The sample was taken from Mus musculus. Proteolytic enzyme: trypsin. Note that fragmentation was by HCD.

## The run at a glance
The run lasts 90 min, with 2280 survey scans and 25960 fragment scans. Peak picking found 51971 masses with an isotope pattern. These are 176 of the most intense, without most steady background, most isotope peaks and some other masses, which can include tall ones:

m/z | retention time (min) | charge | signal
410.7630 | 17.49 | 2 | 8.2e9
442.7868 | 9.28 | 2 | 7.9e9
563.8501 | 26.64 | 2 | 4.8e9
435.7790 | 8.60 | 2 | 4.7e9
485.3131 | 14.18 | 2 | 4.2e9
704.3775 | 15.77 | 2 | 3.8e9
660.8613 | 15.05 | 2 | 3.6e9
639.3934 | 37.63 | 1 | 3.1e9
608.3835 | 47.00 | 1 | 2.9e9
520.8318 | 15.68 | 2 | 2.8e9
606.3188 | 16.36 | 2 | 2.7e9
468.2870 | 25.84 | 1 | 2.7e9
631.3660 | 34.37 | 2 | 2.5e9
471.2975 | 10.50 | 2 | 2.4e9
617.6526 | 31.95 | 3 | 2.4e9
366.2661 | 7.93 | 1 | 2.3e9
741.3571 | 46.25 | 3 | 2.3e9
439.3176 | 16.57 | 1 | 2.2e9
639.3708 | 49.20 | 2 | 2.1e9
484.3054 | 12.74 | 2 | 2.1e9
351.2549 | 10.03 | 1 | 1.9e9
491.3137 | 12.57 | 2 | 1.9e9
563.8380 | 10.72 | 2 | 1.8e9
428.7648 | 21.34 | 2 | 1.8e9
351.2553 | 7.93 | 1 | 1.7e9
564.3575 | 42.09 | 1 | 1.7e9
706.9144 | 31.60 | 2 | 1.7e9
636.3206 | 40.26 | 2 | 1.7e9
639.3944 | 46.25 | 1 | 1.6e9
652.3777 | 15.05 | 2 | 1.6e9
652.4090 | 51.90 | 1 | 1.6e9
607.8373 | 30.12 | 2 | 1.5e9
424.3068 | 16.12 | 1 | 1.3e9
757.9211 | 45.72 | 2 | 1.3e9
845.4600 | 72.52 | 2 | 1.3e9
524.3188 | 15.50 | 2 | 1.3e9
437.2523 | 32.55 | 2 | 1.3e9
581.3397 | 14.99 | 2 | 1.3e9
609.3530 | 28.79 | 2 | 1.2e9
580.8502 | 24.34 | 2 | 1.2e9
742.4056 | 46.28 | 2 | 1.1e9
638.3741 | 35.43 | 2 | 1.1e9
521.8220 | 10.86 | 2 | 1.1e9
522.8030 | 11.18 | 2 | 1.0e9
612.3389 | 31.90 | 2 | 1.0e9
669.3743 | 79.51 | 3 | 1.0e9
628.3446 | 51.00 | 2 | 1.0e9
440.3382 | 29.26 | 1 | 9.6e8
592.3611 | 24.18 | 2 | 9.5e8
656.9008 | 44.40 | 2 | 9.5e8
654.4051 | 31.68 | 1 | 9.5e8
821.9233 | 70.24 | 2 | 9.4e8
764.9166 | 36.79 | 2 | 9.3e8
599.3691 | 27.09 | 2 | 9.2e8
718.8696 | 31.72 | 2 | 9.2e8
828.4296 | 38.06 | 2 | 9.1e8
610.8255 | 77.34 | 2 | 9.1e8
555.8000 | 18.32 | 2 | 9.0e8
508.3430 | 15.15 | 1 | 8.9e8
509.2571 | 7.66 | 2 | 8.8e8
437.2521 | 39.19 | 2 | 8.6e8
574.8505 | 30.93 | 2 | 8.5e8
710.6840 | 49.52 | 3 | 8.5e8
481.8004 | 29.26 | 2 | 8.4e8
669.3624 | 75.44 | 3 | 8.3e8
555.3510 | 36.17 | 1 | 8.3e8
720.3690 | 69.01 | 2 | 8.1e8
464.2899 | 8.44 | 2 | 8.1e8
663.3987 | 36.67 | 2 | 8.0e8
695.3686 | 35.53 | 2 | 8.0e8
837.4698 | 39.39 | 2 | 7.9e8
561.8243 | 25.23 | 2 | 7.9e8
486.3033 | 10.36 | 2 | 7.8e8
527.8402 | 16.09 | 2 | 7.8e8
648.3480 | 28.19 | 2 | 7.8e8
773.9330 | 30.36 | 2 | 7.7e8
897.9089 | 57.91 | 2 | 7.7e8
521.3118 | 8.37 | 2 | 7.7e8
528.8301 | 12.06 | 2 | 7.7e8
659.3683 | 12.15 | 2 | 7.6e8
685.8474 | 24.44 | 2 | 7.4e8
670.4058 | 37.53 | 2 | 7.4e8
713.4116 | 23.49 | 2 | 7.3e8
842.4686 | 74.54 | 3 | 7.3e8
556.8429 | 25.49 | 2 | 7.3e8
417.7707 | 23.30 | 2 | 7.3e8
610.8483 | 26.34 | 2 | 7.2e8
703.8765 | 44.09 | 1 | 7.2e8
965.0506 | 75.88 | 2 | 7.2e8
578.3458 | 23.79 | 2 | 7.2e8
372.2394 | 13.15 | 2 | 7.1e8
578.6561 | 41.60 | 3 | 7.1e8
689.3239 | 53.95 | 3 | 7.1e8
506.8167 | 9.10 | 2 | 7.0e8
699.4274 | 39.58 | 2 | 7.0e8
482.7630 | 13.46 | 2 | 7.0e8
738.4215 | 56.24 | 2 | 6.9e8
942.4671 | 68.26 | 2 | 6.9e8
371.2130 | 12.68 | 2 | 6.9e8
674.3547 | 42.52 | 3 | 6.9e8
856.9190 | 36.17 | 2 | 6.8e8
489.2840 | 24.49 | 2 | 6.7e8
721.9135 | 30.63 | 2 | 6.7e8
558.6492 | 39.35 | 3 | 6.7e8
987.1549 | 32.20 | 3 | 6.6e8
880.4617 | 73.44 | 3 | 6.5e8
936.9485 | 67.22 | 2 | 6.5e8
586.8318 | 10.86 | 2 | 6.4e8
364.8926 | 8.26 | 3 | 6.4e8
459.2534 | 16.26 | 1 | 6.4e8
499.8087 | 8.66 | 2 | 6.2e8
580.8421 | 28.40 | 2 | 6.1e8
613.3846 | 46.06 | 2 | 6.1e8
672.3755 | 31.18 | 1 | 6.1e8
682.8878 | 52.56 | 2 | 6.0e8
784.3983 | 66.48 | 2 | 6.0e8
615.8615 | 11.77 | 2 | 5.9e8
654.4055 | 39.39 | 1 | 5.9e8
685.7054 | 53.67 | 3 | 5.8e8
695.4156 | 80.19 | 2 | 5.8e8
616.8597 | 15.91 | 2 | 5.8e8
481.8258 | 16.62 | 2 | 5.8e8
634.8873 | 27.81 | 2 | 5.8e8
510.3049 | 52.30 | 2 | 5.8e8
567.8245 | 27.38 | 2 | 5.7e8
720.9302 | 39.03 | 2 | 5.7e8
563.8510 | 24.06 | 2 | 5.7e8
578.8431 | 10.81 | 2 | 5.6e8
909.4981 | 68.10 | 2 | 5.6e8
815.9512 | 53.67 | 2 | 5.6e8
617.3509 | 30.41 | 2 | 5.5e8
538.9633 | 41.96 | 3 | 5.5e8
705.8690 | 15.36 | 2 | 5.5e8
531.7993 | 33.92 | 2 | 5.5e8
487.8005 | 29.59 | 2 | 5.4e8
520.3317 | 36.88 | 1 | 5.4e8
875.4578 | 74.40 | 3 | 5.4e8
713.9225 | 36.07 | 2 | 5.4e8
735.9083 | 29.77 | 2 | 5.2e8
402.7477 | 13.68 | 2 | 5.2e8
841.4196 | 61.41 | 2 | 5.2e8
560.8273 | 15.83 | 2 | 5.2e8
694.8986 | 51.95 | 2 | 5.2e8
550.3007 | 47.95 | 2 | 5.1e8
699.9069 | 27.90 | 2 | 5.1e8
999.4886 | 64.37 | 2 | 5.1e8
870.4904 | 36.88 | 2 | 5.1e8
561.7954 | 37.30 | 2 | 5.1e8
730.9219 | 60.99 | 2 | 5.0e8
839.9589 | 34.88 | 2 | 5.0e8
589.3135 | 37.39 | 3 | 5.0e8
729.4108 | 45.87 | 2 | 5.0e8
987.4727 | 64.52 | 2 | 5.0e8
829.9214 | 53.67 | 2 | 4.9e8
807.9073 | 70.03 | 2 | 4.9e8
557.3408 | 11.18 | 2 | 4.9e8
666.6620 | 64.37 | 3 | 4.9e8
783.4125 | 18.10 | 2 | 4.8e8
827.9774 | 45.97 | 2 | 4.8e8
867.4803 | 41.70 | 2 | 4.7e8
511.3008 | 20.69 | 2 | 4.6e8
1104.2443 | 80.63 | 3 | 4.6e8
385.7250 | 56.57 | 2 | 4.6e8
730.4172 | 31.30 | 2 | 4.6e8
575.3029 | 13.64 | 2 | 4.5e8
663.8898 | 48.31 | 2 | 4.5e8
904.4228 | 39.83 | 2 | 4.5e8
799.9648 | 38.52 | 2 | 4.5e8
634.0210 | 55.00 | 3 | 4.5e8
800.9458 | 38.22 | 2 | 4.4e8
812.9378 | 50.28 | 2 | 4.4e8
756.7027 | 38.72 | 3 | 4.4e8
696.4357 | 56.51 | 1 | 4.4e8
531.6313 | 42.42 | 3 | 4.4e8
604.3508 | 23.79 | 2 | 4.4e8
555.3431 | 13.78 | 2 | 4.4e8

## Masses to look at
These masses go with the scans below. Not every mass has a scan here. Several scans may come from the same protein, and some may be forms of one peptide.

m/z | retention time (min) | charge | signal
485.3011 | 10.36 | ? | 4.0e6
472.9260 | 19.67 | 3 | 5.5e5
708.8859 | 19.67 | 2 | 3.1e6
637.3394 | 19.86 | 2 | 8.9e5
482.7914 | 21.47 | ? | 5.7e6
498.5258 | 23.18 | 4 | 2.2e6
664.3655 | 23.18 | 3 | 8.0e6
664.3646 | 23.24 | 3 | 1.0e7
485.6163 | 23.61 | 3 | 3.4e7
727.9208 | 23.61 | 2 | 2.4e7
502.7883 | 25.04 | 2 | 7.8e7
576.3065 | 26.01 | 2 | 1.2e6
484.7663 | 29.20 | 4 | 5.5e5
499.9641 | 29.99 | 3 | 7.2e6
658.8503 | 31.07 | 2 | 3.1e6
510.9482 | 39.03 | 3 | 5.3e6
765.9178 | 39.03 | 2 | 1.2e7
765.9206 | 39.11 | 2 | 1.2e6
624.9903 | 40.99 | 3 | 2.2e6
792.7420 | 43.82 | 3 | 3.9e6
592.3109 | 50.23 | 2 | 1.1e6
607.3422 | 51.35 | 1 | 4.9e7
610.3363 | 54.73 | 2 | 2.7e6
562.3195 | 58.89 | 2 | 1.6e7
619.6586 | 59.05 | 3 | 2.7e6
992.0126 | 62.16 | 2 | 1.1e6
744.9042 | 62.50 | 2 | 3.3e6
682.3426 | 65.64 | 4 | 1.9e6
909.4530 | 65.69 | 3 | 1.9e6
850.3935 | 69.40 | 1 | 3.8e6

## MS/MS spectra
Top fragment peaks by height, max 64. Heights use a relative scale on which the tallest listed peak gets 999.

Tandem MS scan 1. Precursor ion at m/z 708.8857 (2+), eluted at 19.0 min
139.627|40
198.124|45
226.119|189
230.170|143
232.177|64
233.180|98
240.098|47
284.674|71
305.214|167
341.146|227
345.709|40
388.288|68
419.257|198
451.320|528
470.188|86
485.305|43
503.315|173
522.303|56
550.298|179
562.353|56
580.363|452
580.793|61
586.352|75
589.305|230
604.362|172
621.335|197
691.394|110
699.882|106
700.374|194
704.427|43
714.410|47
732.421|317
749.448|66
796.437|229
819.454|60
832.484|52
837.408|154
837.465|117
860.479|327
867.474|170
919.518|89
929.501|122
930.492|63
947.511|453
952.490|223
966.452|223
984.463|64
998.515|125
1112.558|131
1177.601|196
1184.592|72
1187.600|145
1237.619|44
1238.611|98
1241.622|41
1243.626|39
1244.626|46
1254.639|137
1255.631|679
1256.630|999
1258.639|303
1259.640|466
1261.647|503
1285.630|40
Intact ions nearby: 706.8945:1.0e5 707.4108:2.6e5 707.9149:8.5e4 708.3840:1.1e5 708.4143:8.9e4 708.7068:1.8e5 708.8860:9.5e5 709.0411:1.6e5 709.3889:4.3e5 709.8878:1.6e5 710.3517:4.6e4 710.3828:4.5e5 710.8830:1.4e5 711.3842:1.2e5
Candidates:
1. [TMTpro]-NMASEEK[TMTpro] - 0.95
Fragment annotation: tag ion 305.214 | b1 419.257 | y1 451.320 | a2 522.303 | b2 550.298 | y2-H2O 562.353 | y2 580.363 | b3 621.335 | y3-H2O 691.394 | p-H2O++ 699.882 | p-NH3++ 700.374 | y4 796.437 | b5 837.408 | y5 867.474 | b6 966.452 | y6 998.515

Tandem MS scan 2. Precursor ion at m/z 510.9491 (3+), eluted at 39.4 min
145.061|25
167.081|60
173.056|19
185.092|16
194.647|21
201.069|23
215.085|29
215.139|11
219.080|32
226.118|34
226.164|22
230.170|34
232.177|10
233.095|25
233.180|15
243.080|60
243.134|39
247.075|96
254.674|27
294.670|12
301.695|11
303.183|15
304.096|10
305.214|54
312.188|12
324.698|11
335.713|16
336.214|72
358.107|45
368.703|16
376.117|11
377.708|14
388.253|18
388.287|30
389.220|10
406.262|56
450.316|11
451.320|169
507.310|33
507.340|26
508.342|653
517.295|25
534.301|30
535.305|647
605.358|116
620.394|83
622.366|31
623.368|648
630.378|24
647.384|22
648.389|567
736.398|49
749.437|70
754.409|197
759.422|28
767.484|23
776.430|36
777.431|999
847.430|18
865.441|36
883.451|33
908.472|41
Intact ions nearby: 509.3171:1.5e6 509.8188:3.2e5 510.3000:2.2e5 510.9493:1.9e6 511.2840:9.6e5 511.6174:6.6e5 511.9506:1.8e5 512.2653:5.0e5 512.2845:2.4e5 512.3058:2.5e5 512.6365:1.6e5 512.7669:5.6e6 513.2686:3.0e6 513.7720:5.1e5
Candidates:
1. [TMTpro]-TEIEMDGK[TMTpro] - 0.99
Fragment annotation: int DG-CO 145.061 | int DG 173.056 | int EI-CO 215.139 | int MD-CO 219.080 | y1++ 226.164 | int EI 243.134 | int MD 247.075 | y2++ 254.674 | y3-H2O++ 303.183 | int MDG 304.096 | tag ion 305.214 | y3++ 312.188 | int EMD-H2O 358.107 | y4-H2O++ 368.703 | int EMD 376.117 | y4++ 377.708 | b1 406.262 | y1 451.320 | a2 507.310 | y2 508.342 | b2-H2O 517.295 | b2 535.305 | y3-H2O 605.358 | a3 620.394 | y3 623.368 | b3-H2O 630.378 | b3 648.389 | y4-H2O 736.398 | a4 749.437 | y4 754.409 | b4-H2O 759.422 | b4 777.431 | y5-H2O 865.441 | y5 883.451 | b5 908.472

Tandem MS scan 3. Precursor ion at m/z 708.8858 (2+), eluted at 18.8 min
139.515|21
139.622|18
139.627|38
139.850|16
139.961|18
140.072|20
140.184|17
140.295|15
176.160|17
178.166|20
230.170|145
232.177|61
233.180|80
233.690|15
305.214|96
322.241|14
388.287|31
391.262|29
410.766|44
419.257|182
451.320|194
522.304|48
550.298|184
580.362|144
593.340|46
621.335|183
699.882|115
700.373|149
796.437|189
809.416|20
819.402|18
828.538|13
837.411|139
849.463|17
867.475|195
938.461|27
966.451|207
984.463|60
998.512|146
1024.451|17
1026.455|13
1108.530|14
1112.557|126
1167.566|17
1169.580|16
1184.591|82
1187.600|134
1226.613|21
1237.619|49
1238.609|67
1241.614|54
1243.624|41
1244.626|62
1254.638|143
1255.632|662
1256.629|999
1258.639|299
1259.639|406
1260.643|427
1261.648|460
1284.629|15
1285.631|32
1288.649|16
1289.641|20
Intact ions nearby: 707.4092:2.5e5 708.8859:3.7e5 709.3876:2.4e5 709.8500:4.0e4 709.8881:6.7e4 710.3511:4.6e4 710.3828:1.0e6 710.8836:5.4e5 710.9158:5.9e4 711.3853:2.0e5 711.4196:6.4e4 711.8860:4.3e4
The same precursor as scan 1 and at about the same time. Shared peaks include that scan's b3, b5, b6, y1, y2, y4, y5 and y6.
Candidates:
1. [TMTpro]-NMASEEK[TMTpro] - 0.95
Fragment annotation: tag ion 305.214 | a1 391.262 | b1 419.257 | y1 451.320 | a2 522.304 | b2 550.298 | y2 580.362 | a3 593.340 | b3 621.335 | p-H2O++ 699.882 | p-NH3++ 700.373 | y4 796.437 | a5 809.416 | b5-H2O 819.402 | b5 837.411 | y5-H2O 849.463 | y5 867.475 | a6 938.461 | b6 966.451 | y6 998.512

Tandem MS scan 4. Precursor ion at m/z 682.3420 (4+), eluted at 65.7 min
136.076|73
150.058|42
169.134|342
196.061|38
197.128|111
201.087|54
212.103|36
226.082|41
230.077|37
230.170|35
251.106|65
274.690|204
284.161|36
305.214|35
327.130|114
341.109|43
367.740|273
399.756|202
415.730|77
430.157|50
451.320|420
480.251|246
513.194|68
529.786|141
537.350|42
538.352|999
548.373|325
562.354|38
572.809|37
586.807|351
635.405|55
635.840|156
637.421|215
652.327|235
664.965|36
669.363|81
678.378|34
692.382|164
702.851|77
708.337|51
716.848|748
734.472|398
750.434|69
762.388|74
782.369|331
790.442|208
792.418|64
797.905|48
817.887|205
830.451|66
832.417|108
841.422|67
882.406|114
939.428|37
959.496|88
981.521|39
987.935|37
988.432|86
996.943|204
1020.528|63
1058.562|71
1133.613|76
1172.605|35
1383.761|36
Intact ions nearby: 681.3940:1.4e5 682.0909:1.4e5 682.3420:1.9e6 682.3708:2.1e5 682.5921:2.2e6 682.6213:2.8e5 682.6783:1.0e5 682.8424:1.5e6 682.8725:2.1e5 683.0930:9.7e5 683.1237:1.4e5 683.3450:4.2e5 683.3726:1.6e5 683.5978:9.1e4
Candidates:
1. [TMTpro]-AVSMHEVNMEMAENDPVSK[TMTpro] - 0.99
Fragment annotation: int PV-CO 169.134 | int PV 197.128 | int AE 201.087 | int ND 230.077 | int PVS 284.161 | tag ion 305.214 | int NDP 327.130 | y4++ 367.740 | b5++ 415.730 | int AEND 430.157 | y1 451.320 | b6++ 480.251 | b7++ 529.786 | y2 538.352 | b3 562.354 | b8++ 586.807 | y3 637.421 | b9++ 652.327 | b10-NH3++ 708.337 | b10++ 716.848 | y4 734.472 | b11++ 782.369 | b12++ 817.887 | b5 830.451 | b13++ 882.406 | b14++ 939.428 | b6 959.496 | b15-H2O++ 987.935 | b15-NH3++ 988.432 | b15++ 996.943 | b7 1058.562 | b8 1172.605

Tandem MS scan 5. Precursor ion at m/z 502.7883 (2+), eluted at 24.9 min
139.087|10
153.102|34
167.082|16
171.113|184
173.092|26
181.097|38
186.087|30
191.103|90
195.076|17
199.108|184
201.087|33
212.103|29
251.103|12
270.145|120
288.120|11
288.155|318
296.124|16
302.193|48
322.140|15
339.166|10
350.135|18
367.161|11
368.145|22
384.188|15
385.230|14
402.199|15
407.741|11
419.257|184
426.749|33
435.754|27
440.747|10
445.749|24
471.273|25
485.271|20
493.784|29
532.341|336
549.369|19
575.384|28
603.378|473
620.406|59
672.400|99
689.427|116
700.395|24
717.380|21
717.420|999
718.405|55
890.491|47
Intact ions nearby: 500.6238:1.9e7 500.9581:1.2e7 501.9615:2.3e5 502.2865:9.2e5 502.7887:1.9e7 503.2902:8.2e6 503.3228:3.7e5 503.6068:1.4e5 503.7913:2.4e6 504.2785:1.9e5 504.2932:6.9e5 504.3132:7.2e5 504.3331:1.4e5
Candidates:
1. [TMTpro]-NIANPTA - 0.98
Fragment annotation: int PT-CO 171.113 | y2-H2O 173.092 | int PT-H2O 181.097 | int AN 186.087 | y2 191.103 | int PT 199.108 | int NP 212.103 | y3-H2O 270.145 | y3 288.155 | y4-H2O 384.188 | y4 402.199 | b1 419.257 | p-H2O++ 493.784 | b2 532.341 | a3 575.384 | b3 603.378 | a4 689.427 | b4-NH3 700.395 | b4 717.420

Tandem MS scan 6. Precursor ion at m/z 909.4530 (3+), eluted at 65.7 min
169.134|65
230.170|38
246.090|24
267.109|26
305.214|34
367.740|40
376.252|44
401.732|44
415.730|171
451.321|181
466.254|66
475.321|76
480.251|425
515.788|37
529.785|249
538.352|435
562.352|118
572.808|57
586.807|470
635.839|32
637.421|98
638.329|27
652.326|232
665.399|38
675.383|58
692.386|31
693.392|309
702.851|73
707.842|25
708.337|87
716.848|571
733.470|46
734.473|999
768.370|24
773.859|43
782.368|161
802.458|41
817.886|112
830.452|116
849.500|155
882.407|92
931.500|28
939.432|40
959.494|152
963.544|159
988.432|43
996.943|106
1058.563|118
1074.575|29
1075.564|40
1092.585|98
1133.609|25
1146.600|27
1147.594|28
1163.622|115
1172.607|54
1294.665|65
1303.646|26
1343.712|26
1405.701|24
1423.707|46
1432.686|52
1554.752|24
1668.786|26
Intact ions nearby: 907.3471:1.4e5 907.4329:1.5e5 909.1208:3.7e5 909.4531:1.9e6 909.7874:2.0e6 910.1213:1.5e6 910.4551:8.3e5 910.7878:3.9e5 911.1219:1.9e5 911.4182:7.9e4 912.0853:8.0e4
Same neutral mass as scan 4, in a different charge state and at about the same time. Shared peaks include scan 4's b13++, b14++, b15++, y1, y2, y3, y4 and y4++.
Candidates:
1. [TMTpro]-AVSMHEVNMEMAENDPVSK[TMTpro] - 0.99
Fragment annotation: int NM 246.090 | int HE 267.109 | tag ion 305.214 | y4++ 367.740 | b1 376.252 | b5++ 415.730 | y1 451.321 | b2 475.321 | b6++ 480.251 | b7++ 529.785 | y2 538.352 | b3 562.352 | b8++ 586.807 | y3 637.421 | b9++ 652.326 | a4 665.399 | b4-H2O 675.383 | b4 693.392 | b10-H2O++ 707.842 | b10-NH3++ 708.337 | b10++ 716.848 | y4 734.473 | b11-NH3++ 773.859 | b11++ 782.368 | a5 802.458 | b12++ 817.886 | b5 830.452 | y5 849.500 | b13++ 882.407 | a6 931.500 | b14++ 939.432 | b6 959.494 | y6 963.544 | b15-NH3++ 988.432 | b15++ 996.943 | b7 1058.563 | y7-H2O 1074.575 | y7-NH3 1075.564 | y7 1092.585 | y8-NH3 1146.600 | y8-NH3 isotope 1147.594 | y8 1163.622 | b8 1172.607 | y9 1294.665 | b9 1303.646 | y10-H2O 1405.701 | y10 1423.707 | b10 1432.686 | y11 1554.752 | y12 1668.786

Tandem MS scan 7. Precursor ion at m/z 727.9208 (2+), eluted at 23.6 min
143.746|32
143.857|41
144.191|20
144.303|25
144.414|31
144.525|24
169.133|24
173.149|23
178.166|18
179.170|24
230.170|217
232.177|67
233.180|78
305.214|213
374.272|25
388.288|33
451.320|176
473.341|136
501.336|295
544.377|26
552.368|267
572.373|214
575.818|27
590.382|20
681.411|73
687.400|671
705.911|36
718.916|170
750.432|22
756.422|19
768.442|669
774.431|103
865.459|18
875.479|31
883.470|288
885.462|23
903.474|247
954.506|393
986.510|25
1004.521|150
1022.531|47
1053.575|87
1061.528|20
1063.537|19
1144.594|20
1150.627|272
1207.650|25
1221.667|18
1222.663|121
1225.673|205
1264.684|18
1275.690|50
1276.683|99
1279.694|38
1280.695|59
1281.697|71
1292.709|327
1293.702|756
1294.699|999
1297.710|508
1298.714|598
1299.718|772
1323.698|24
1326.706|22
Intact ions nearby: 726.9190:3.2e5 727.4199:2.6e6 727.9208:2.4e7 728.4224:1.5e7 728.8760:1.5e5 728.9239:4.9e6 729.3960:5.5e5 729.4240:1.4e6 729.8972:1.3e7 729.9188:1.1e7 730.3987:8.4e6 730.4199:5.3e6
Candidates:
1. [TMTpro]-PVADSETK[TMTpro] - 0.99
Fragment annotation: tag ion 305.214 | a1 374.272 | y1 451.320 | a2 473.341 | b2 501.336 | a3 544.377 | y2 552.368 | b3 572.373 | y3 681.411 | b4 687.400 | p-H2O++ 718.916 | y4-H2O 750.432 | b5-H2O 756.422 | y4 768.442 | b5 774.431 | y5-H2O 865.459 | a6 875.479 | y5 883.470 | b6-H2O 885.462 | b6 903.474 | y6 954.506 | b7-H2O 986.510 | b7 1004.521 | y7 1053.575

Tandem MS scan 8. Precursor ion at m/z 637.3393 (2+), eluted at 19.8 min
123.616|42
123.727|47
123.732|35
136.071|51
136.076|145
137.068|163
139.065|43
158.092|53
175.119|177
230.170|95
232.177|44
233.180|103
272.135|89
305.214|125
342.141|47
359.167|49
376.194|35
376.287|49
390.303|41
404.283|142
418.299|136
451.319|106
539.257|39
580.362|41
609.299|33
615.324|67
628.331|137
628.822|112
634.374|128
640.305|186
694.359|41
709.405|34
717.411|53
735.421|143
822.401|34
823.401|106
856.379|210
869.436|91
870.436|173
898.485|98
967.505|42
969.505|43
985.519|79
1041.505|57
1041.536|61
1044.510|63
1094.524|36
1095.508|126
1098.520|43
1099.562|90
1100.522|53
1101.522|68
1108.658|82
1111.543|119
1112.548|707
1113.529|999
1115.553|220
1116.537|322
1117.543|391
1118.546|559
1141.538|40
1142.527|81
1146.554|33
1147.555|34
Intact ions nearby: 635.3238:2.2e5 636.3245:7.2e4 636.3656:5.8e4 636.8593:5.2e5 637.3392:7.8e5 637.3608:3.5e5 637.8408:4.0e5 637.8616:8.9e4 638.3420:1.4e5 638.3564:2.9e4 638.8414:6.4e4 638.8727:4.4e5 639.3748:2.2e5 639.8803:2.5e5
Candidates:
1. [TMTpro]-LSETYSNR - 0.99
Fragment annotation: imm Y 136.076 | y1-NH3 158.092 | y1 175.119 | y2-NH3 272.135 | tag ion 305.214 | y3-NH3 359.167 | y3 376.194 | a1 390.303 | b1 418.299 | y4 539.257 | p-H2O++ 628.331 | p-NH3++ 628.822 | b3 634.374 | y5 640.305 | b4-H2O 717.411 | b4 735.421 | y7 856.379 | b5 898.485 | b6-H2O 967.505 | b6 985.519 | b7 1099.562

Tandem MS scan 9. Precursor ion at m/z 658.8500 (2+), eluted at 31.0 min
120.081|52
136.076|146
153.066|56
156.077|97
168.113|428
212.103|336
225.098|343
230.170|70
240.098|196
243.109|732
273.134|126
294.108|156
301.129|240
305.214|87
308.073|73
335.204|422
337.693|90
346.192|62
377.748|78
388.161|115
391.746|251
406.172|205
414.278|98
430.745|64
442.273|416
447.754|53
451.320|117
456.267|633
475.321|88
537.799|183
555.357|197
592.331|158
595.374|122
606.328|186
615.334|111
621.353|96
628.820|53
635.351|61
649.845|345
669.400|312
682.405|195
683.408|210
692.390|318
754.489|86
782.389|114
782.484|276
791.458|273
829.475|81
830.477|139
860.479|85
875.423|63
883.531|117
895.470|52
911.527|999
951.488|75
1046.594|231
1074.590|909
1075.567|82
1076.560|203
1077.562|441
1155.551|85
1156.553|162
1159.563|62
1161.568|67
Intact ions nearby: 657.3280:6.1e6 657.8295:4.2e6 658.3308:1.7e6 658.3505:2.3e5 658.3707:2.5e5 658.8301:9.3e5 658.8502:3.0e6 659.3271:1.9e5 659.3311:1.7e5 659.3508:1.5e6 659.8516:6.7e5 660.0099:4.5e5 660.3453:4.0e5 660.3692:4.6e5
Candidates:
1. [TMTpro]-HLNLEYHS - 0.99
Fragment annotation: imm Y 136.076 | y2-H2O 225.098 | y2 243.109 | int YH-CO 273.134 | int YH 301.129 | tag ion 305.214 | y3-H2O 388.161 | b4++ 391.746 | y3 406.172 | a1 414.278 | b1 442.273 | b5-NH3++ 447.754 | b5++ 456.267 | b6++ 537.799 | b2 555.357 | b7++ 606.328 | p-H2O++ 649.845 | b3 669.400 | a4 754.489 | b4 782.484 | y7 875.423 | a5 883.531 | b5 911.527 | a6 1046.594 | b6 1074.590

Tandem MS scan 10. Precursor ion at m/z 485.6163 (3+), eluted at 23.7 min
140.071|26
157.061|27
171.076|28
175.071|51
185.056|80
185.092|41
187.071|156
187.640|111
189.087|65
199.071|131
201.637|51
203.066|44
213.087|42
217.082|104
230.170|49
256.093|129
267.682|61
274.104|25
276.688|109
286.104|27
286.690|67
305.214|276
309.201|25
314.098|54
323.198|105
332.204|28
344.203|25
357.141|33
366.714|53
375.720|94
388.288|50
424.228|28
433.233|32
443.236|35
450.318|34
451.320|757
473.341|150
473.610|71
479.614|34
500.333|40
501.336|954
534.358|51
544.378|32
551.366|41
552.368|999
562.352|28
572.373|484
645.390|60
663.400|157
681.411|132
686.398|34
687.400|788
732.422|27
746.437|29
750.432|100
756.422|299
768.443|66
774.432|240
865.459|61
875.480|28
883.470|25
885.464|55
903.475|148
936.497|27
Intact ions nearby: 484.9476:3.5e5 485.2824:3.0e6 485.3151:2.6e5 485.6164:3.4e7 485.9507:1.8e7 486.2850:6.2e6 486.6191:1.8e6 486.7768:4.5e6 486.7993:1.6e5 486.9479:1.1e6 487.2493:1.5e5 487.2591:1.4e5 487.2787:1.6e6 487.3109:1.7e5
Same neutral mass as scan 7, in a different charge state and at about the same time. Recurring here: that scan's b4, b5, b6, y1, y2, y3, y4 and y5.
Candidates:
1. [TMTpro]-PVADSETK[TMTpro] - 0.99
Fragment annotation: int DS-CO 175.071 | int DS-H2O 185.056 | int AD 187.071 | int SE-CO 189.087 | int SE-H2O 199.071 | int DS 203.066 | int SE 217.082 | int ADS-H2O 256.093 | y2-H2O++ 267.682 | int ADS 274.104 | y2++ 276.688 | tag ion 305.214 | y3-H2O++ 332.204 | y4-H2O++ 375.720 | y5-H2O++ 433.233 | y1 451.320 | a2 473.341 | p-H2O+++ 479.614 | b2 501.336 | y2-H2O 534.358 | a3 544.378 | y2 552.368 | b3 572.373 | y3-H2O 663.400 | y3 681.411 | b4 687.400 | a5 746.437 | y4-H2O 750.432 | b5-H2O 756.422 | y4 768.443 | b5 774.432 | y5-H2O 865.459 | a6 875.480 | y5 883.470 | b6-H2O 885.464 | b6 903.475 | y6-H2O 936.497

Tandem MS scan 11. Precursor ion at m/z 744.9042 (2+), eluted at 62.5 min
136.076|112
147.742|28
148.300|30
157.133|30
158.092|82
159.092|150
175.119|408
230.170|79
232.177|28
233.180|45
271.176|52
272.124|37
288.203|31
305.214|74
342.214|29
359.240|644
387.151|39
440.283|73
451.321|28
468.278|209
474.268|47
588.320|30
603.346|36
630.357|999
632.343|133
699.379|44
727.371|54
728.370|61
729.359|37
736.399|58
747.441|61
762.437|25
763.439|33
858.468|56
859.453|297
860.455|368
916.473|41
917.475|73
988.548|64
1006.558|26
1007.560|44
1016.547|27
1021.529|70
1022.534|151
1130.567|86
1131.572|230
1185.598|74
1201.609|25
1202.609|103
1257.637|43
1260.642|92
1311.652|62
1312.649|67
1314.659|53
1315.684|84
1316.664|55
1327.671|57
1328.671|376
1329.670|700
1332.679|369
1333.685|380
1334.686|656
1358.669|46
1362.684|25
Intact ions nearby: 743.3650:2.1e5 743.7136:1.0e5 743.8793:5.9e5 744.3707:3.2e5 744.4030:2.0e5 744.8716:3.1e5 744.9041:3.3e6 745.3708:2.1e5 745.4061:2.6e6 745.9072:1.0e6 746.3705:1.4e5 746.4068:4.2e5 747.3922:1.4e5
Candidates:
1. [TMTpro]-YYLN[Deamidated]GVDALR - 0.98
Fragment annotation: imm Y 136.076 | y1-NH3 158.092 | y1 175.119 | y2-NH3 271.176 | int N[Deamidated]GV 272.124 | y2 288.203 | tag ion 305.214 | y3-NH3 342.214 | y3 359.240 | int N[Deamidated]GVD 387.151 | a1 440.283 | b1 468.278 | y4 474.268 | a2 603.346 | y6 630.357 | y7-H2O 727.371 | y8 858.468 | b4 859.453 | b5 916.473 | y9 1021.529 | b7 1130.567 | b8 1201.609

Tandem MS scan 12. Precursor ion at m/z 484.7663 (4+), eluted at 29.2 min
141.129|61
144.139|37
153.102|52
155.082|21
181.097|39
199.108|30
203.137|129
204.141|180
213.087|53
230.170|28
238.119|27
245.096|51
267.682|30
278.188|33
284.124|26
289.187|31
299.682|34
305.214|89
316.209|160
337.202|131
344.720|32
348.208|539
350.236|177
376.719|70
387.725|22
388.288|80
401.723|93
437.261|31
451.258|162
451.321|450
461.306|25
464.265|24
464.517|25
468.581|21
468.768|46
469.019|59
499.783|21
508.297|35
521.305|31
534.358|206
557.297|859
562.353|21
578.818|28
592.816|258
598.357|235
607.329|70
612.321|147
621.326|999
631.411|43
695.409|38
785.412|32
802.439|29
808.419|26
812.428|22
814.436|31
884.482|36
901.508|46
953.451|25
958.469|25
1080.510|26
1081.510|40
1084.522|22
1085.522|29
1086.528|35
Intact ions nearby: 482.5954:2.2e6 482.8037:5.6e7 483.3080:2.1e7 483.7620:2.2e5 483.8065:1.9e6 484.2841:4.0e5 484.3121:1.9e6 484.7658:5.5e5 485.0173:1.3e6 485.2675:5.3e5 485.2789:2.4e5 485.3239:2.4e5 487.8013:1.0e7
Candidates:
1. [TMTpro]-RPDEVPDAGPM[Oxidation]K[TMTpro] - 0.99
Fragment annotation: int GP 155.082 | int PD 213.087 | int PM[Oxidation] 245.096 | y2-CH4SO++ 267.682 | int PDA 284.124 | y2++ 299.682 | tag ion 305.214 | y3-CH4SO++ 316.209 | b3++ 337.202 | y4-CH4SO++ 344.720 | y3++ 348.208 | y4++ 376.719 | b4++ 401.723 | b5++ 451.258 | y1 451.321 | p-CH4SO++++ 468.768 | p-CH4SO++++ isotope 469.019 | b6++ 499.783 | y2-CH4SO 534.358 | b7++ 557.297 | b8++ 592.816 | y2 598.357 | b9-H2O++ 612.321 | b9++ 621.326 | y3-CH4SO 631.411 | y3 695.409 | b4-NH3 785.412 | b4 802.439 | b5-NH3 884.482 | b5 901.508

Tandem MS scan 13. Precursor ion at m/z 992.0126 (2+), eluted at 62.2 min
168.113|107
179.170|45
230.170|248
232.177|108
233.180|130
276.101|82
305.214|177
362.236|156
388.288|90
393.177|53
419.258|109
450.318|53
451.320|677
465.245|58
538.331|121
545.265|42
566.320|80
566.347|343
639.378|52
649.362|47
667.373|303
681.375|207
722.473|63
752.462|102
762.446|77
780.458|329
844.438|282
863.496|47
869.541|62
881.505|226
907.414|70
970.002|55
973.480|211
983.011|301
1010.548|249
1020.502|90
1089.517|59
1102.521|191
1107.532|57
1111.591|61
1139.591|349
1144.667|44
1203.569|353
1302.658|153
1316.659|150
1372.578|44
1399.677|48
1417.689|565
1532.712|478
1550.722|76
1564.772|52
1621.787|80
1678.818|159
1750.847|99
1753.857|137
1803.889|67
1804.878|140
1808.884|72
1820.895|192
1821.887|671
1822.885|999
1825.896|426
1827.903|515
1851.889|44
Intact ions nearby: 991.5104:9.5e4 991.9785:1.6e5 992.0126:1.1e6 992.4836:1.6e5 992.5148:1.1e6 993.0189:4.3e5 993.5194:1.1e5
Candidates:
1. [TMTpro]-GGFTLTEEYDDK[TMTpro] - 0.99
Fragment annotation: tag ion 305.214 | b1 362.236 | b2 419.258 | y1 451.320 | a3 538.331 | y2 566.347 | a4 639.378 | b4-H2O 649.362 | b4 667.373 | y3 681.375 | a5 752.462 | b5-H2O 762.446 | b5 780.458 | y4 844.438 | b6-H2O 863.496 | b6 881.505 | y5 973.480 | p-H2O++ 983.011 | b7 1010.548 | y6 1102.521 | a8 1111.591 | b8 1139.591 | y7 1203.569 | b9 1302.658 | y8 1316.659 | b10-H2O 1399.677 | b10 1417.689 | b11 1532.712 | y10 1564.772 | y11 1621.787

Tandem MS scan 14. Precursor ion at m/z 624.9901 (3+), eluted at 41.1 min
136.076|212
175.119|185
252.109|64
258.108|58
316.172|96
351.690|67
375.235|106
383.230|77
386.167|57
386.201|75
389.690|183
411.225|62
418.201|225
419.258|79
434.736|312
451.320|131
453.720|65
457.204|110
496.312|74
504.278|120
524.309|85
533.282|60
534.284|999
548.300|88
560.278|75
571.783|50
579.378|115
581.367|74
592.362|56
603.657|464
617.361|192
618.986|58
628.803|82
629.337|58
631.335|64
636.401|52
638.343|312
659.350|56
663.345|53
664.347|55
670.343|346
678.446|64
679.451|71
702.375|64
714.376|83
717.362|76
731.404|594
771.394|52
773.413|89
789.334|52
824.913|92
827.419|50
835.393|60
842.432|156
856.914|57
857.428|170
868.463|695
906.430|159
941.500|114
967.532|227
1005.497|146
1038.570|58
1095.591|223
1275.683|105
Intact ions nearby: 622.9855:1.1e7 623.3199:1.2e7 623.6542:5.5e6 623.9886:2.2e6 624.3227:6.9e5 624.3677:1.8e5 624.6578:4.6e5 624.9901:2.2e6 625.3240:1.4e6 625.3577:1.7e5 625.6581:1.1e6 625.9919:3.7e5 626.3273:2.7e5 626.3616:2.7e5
Candidates:
1. [TMTpro]-NDPM[Oxidation]GAVHNIESLR - 0.99
Fragment annotation: y1 175.119 | int HN 252.109 | y3 375.235 | b1 419.258 | y7++ 434.736 | y4 504.278 | b2 534.284 | y10++ 548.300 | b8++ 571.783 | p-CH4SO+++ 603.657 | y5 617.361 | p-H2O+++ 618.986 | b9++ 628.803 | b3 631.335 | y12-CH4SO++ 638.343 | y12++ 670.343 | y6-NH3 714.376 | y6 731.404 | b5-CH4SO 771.394 | b5 835.393 | b6-CH4SO 842.432 | y7 868.463 | b6 906.430 | b7-CH4SO 941.500 | y8 967.532 | b7 1005.497 | y9 1038.570 | y10 1095.591 | y12-CH4SO 1275.683

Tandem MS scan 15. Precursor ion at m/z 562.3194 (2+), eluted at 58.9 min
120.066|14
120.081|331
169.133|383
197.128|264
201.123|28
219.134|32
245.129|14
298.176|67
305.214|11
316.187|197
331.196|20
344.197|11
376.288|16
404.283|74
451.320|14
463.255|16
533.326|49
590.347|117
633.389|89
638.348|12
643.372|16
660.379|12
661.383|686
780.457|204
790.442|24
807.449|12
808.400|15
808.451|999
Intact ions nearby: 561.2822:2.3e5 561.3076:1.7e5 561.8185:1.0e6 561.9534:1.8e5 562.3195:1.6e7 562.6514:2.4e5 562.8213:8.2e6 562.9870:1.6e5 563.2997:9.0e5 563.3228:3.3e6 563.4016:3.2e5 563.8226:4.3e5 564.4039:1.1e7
Candidates:
1. [TMTpro]-VEGAFPVT - 0.99
Fragment annotation: y1 120.066 | imm F 120.081 | int PV-CO 169.133 | int PV 197.128 | y2-H2O 201.123 | y2 219.134 | int FP 245.129 | y3-H2O 298.176 | tag ion 305.214 | y3 316.187 | int FPV 344.197 | a1 376.288 | b1 404.283 | y4 463.255 | b2 533.326 | b3 590.347 | a4 633.389 | b4-H2O 643.372 | b4 661.383 | a5 780.457 | b5-H2O 790.442 | b5 808.451

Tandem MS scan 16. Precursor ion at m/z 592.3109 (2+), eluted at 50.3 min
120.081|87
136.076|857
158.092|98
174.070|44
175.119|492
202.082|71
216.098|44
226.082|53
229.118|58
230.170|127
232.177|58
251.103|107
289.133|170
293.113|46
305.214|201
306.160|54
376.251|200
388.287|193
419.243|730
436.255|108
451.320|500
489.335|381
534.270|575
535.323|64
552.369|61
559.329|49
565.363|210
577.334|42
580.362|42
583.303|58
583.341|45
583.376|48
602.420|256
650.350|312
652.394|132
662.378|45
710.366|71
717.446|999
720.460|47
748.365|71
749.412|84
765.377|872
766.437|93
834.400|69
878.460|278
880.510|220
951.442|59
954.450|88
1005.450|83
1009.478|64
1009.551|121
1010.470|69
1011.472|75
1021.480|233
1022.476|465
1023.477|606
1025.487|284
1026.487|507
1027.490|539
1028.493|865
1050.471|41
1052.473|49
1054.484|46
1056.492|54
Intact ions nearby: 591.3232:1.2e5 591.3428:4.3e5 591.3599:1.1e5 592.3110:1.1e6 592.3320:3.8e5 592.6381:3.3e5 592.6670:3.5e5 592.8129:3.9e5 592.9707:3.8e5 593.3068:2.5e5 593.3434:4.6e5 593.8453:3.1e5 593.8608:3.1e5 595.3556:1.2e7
Candidates:
1. [TMTpro]-MVDDIMR - 0.99
Fragment annotation: y1-NH3 158.092 | y1 175.119 | y2-NH3 289.133 | tag ion 305.214 | y2 306.160 | y3 419.243 | b1 436.255 | y4 534.270 | b2 535.323 | p-H2O++ 583.303 | b3 650.350 | y6 748.365 | b4 765.377 | b5 878.460

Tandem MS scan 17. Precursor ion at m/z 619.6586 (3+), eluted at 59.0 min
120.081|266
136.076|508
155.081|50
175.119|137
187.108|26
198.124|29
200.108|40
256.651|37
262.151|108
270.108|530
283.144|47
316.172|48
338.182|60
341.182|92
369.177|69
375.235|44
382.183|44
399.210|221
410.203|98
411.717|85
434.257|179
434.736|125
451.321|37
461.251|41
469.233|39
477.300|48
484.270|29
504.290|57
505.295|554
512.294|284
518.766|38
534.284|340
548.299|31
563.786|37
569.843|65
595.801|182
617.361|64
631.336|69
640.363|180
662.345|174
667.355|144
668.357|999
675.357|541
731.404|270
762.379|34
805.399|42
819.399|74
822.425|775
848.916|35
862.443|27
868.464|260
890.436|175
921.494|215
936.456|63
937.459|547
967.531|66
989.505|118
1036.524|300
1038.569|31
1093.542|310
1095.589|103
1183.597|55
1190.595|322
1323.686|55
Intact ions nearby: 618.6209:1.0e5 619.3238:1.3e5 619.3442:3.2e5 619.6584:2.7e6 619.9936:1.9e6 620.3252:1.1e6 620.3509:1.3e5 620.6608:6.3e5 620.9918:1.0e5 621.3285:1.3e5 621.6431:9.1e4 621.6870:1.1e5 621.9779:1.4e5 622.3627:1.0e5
Relative to scan 14, this peptide measures about 15.99 Da lighter. Shared peaks include scan 14's y5, y6, y7, y7++, y8, y9, y10 and y10++. Shifted by that mass, divided by the ion's charge: that scan's b5 to 819.399, b6 to 890.436, b7 to 989.505, b8++ to 563.786, y12++ to 662.345.
Candidates:
1. [TMTpro]-NDPMGAVHNIESLR - 0.99
Fragment annotation: y1 175.119 | y3 375.235 | y7++ 434.736 | y8++ 484.270 | b2 534.284 | y10++ 548.299 | b8++ 563.786 | y5 617.361 | b3 631.336 | y12++ 662.345 | y6 731.404 | b4 762.379 | b5 819.399 | a6 862.443 | y7 868.464 | b6 890.436 | y8 967.531 | b7 989.505 | y9 1038.569 | y10 1095.589 | y12 1323.686

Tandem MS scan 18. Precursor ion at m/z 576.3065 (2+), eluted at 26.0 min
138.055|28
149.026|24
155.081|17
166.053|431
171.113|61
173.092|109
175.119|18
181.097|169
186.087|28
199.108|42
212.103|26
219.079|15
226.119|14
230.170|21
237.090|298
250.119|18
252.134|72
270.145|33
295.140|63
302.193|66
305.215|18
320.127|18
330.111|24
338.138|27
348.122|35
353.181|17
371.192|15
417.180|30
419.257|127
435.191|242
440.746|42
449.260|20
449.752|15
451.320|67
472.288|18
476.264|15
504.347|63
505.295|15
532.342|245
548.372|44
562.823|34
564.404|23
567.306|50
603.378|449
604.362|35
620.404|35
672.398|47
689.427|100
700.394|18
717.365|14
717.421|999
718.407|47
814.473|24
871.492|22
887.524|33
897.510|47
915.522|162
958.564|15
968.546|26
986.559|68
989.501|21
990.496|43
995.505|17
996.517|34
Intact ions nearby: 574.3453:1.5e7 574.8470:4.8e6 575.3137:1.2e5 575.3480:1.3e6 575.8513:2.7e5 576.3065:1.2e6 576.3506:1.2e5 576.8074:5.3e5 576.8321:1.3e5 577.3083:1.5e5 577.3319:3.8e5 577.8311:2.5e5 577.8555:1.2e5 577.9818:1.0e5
Against scan 5, this peptide measures about 147.04 Da heavier. The peaks in common include that scan's b1, b2, b3 and b4. Shifted by that mass: that scan's y2 to 338.138 (y3 here), y3 to 435.191 (y4 here).
Candidates:
1. [TMTpro]-NIANPTAM[Oxidation] - 0.99
Fragment annotation: y1 166.053 | int PT-CO 171.113 | y2-CH4SO 173.092 | int PT-H2O 181.097 | int AN 186.087 | int PT 199.108 | int NP 212.103 | y2-H2O 219.079 | y2 237.090 | int PTA-H2O 252.134 | int PTA 270.145 | tag ion 305.215 | y3-H2O 320.127 | y3 338.138 | y4-CH4SO 371.192 | y4-H2O 417.180 | b1 419.257 | y4 435.191 | a2 504.347 | b2 532.342 | p-H2O++ 567.306 | b3 603.378 | a4 689.427 | b4-NH3 700.394 | b4 717.421 | b5 814.473 | a6 887.524 | b6-H2O 897.510 | b6 915.522 | a7 958.564 | b7-H2O 968.546 | b7 986.559

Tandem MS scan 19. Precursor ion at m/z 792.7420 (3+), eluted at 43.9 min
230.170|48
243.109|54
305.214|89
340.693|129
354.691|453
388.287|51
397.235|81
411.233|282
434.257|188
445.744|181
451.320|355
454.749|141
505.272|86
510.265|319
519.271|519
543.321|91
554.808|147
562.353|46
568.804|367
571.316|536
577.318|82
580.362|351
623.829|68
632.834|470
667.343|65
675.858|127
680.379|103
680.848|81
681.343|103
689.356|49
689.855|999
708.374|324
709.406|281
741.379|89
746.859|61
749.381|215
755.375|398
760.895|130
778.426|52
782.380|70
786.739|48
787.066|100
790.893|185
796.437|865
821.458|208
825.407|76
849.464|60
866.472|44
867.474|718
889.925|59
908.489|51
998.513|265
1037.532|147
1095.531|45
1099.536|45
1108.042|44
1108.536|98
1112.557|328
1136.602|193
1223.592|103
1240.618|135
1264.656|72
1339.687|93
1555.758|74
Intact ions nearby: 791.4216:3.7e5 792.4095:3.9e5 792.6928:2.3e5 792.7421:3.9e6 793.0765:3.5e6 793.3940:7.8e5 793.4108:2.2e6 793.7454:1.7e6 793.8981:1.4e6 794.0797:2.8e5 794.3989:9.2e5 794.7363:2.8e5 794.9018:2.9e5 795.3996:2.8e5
Compared with scan 3, this peptide measures about 959.45 Da heavier. The peaks in common include that scan's y1, y2, y4, y5 and y6.
Candidates:
1. [TMTpro]-EHHLSEVQNMASEEK[TMTpro] - 0.99
Fragment annotation: int QN 243.109 | tag ion 305.214 | b3++ 354.691 | b4++ 411.233 | b1 434.257 | b5-H2O++ 445.744 | y1 451.320 | b5++ 454.749 | b6-H2O++ 510.265 | b6++ 519.271 | a2 543.321 | y2-H2O 562.353 | b7++ 568.804 | b2 571.316 | y2 580.362 | b8-H2O++ 623.829 | b8++ 632.834 | a3 680.379 | b9-H2O++ 680.848 | b9-NH3++ 681.343 | b9++ 689.855 | b3 708.374 | y3 709.406 | b10-NH3++ 746.859 | b10++ 755.375 | y4-H2O 778.426 | b11-NH3++ 782.380 | p-H2O+++ 786.739 | p-NH3+++ 787.066 | b11++ 790.893 | y4 796.437 | b4 821.458 | b12-H2O++ 825.407 | y5-H2O 849.464 | y5 867.474 | b13-H2O++ 889.925 | b5 908.489 | y6 998.513 | b6 1037.532 | y7-NH3 1095.531 | y7 1112.557 | b7 1136.602 | y8-NH3 1223.592 | y8 1240.618 | b8 1264.656 | y9 1339.687 | y11 1555.758

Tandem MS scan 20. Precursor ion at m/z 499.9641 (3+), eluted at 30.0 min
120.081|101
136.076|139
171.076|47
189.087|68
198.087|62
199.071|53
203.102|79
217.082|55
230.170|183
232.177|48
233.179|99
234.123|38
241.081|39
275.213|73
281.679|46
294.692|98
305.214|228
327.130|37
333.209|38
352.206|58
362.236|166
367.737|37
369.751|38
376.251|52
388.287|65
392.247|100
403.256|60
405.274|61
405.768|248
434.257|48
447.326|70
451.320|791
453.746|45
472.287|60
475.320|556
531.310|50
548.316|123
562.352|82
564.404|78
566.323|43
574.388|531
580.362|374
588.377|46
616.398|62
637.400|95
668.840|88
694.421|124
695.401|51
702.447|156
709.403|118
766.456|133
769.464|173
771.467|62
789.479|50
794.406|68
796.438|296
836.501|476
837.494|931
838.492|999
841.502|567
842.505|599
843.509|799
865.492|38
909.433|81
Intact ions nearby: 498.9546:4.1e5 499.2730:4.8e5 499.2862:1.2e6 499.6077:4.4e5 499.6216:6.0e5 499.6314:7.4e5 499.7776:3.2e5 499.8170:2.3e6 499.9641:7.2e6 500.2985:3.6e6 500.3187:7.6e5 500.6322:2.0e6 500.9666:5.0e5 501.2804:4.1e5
Candidates:
1. [TMTpro]-GIVQSEEK[TMTpro] - 0.99
Fragment annotation: y2-H2O++ 281.679 | tag ion 305.214 | b1 362.236 | a2 447.326 | y1 451.320 | y5-H2O++ 453.746 | b2 475.320 | y2-H2O 562.352 | b3 574.388 | y2 580.362 | b4 702.447 | y3 709.403 | b5-H2O 771.467 | b5 789.479 | y4 796.438

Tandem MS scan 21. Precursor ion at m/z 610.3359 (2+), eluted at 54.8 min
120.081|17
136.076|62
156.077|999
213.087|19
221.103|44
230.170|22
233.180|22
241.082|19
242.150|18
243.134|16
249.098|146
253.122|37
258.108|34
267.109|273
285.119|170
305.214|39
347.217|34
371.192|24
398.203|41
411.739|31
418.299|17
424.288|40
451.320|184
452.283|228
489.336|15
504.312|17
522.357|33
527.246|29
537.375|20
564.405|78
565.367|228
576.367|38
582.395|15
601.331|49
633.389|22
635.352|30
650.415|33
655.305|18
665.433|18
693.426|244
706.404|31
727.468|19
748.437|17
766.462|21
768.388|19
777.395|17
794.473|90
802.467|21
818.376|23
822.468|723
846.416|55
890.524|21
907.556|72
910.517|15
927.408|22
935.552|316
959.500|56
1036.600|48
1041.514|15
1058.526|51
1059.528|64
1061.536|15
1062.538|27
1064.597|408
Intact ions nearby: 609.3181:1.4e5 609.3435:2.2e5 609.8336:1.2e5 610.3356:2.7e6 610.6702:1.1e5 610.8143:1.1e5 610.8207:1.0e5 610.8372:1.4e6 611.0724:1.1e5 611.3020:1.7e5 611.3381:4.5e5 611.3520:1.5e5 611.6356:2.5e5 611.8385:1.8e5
Candidates:
1. [TMTpro]-FIQEIEH - 0.99
Fragment annotation: imm F 120.081 | y1 156.077 | int IQ 242.150 | int EI 243.134 | int QE 258.108 | y2-H2O 267.109 | y2 285.119 | tag ion 305.214 | int IQE 371.192 | y3 398.203 | a1 424.288 | b1 452.283 | y4 527.246 | a2 537.375 | b2 565.367 | p-H2O++ 601.331 | y5 655.305 | a3 665.433 | b3 693.426 | y6 768.388 | a4 794.473 | b4 822.468 | a5 907.556 | b5 935.552 | a6 1036.600 | b6 1064.597

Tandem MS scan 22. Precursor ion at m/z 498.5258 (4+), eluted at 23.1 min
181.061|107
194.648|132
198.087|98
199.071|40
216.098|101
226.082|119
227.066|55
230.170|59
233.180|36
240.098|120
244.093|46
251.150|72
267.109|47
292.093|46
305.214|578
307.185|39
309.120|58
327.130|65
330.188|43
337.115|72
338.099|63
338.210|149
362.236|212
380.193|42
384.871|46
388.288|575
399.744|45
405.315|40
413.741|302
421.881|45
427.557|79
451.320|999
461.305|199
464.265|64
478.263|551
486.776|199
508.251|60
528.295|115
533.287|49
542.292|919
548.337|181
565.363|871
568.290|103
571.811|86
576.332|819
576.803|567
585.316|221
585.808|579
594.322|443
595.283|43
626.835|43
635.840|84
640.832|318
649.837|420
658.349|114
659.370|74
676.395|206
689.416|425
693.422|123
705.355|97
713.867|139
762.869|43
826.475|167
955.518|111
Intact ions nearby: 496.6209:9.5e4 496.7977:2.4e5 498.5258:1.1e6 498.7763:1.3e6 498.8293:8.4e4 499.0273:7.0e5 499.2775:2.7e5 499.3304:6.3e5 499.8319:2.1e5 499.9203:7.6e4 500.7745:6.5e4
Candidates:
1. [TMTpro]-GVDLHEQSQQNK[TMTpro] - 0.99
Fragment annotation: int QS-H2O 198.087 | int QS 216.098 | int LH 251.150 | int HE 267.109 | tag ion 305.214 | b1 362.236 | int LHE 380.193 | b5++ 413.741 | y1 451.320 | b2 461.305 | b6++ 478.263 | int LHEQ 508.251 | b7-H2O++ 533.287 | b7++ 542.292 | a3 548.337 | y2 565.363 | b3 576.332 | b8-H2O++ 576.803 | b8++ 585.808 | b9-H2O++ 640.832 | b9++ 649.837 | y3-NH3 676.395 | b4 689.416 | y3 693.422 | b10-NH3++ 705.355 | b10++ 713.867 | b5 826.475 | b6 955.518

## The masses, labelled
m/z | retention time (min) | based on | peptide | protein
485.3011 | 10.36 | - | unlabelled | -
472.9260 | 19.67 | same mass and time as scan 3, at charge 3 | [TMTpro]-NMASEEK[TMTpro] | Idh3b
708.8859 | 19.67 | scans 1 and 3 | [TMTpro]-NMASEEK[TMTpro] | Idh3b
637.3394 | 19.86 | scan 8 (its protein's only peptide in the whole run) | [TMTpro]-LSETYSNR | Coq6 (rests on one peptide)
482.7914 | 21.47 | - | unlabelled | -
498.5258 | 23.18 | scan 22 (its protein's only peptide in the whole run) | [TMTpro]-GVDLHEQSQQNK[TMTpro] | Rab5b (rests on one peptide)
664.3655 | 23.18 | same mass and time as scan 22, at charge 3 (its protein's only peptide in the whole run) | [TMTpro]-GVDLHEQSQQNK[TMTpro] | Rab5b (rests on one peptide)
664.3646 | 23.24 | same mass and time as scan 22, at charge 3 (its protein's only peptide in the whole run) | [TMTpro]-GVDLHEQSQQNK[TMTpro] | Rab5b (rests on one peptide)
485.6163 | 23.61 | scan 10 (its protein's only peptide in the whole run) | [TMTpro]-PVADSETK[TMTpro] | Slc1a3 (rests on one peptide)
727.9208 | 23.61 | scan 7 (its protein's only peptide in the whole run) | [TMTpro]-PVADSETK[TMTpro] | Slc1a3 (rests on one peptide)
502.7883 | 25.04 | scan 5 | [TMTpro]-NIANPTA | Idh3b
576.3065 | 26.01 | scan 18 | [TMTpro]-NIANPTAM[Oxidation] | Idh3b
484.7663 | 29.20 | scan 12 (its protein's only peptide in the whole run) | [TMTpro]-RPDEVPDAGPM[Oxidation]K[TMTpro] | Nptn (rests on one peptide)
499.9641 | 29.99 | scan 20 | [TMTpro]-GIVQSEEK[TMTpro] | Exoc4
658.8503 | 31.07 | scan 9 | [TMTpro]-HLNLEYHS | Idh3b
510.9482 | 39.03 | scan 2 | [TMTpro]-TEIEMDGK[TMTpro] | Slc8a1
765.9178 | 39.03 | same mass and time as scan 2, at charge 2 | [TMTpro]-TEIEMDGK[TMTpro] | Slc8a1
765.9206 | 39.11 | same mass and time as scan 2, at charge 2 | [TMTpro]-TEIEMDGK[TMTpro] | Slc8a1
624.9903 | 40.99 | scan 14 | [TMTpro]-NDPM[Oxidation]GAVHNIESLR | Bcs1l
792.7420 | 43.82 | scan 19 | [TMTpro]-EHHLSEVQNMASEEK[TMTpro] | Idh3b
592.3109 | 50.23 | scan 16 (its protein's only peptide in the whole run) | [TMTpro]-MVDDIMR | Protein C19orf12 homolog (Q8WUR0) (rests on one peptide)
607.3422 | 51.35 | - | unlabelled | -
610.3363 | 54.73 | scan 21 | [TMTpro]-FIQEIEH | Exoc4
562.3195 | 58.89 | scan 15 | [TMTpro]-VEGAFPVT | Idh3b
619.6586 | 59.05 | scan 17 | [TMTpro]-NDPMGAVHNIESLR | Bcs1l
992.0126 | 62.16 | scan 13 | [TMTpro]-GGFTLTEEYDDK[TMTpro] | a variant or close relative of Slc8a1
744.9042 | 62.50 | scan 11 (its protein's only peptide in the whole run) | [TMTpro]-YYLN[Deamidated]GVDALR | Naa30 (rests on one peptide)
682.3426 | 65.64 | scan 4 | [TMTpro]-AVSMHEVNMEMAENDPVSK[TMTpro] | Slc8a1
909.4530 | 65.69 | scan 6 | [TMTpro]-AVSMHEVNMEMAENDPVSK[TMTpro] | Slc8a1
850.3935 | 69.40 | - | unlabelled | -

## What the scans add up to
- Scans 1, 3, 5, 9, 15, 18 and 19: 6 peptides of Isocitrate dehydrogenase [NAD] subunit, mitochondrial (Idh3b, Q91VA7). These scans cover residues 44-51, 81-95, 317-324 and 334-341 of its 384 residues.
- Scans 2, 4, 6 and 13: 3 peptides of Sodium/calcium exchanger 1 (Slc8a1, P70414) or of its close relatives.
- Scans 20 and 21: 2 peptides of Exocyst complex component 4 (Exoc4, O35382). These scans cover residues 507-513 and 626-633 of its 975 residues.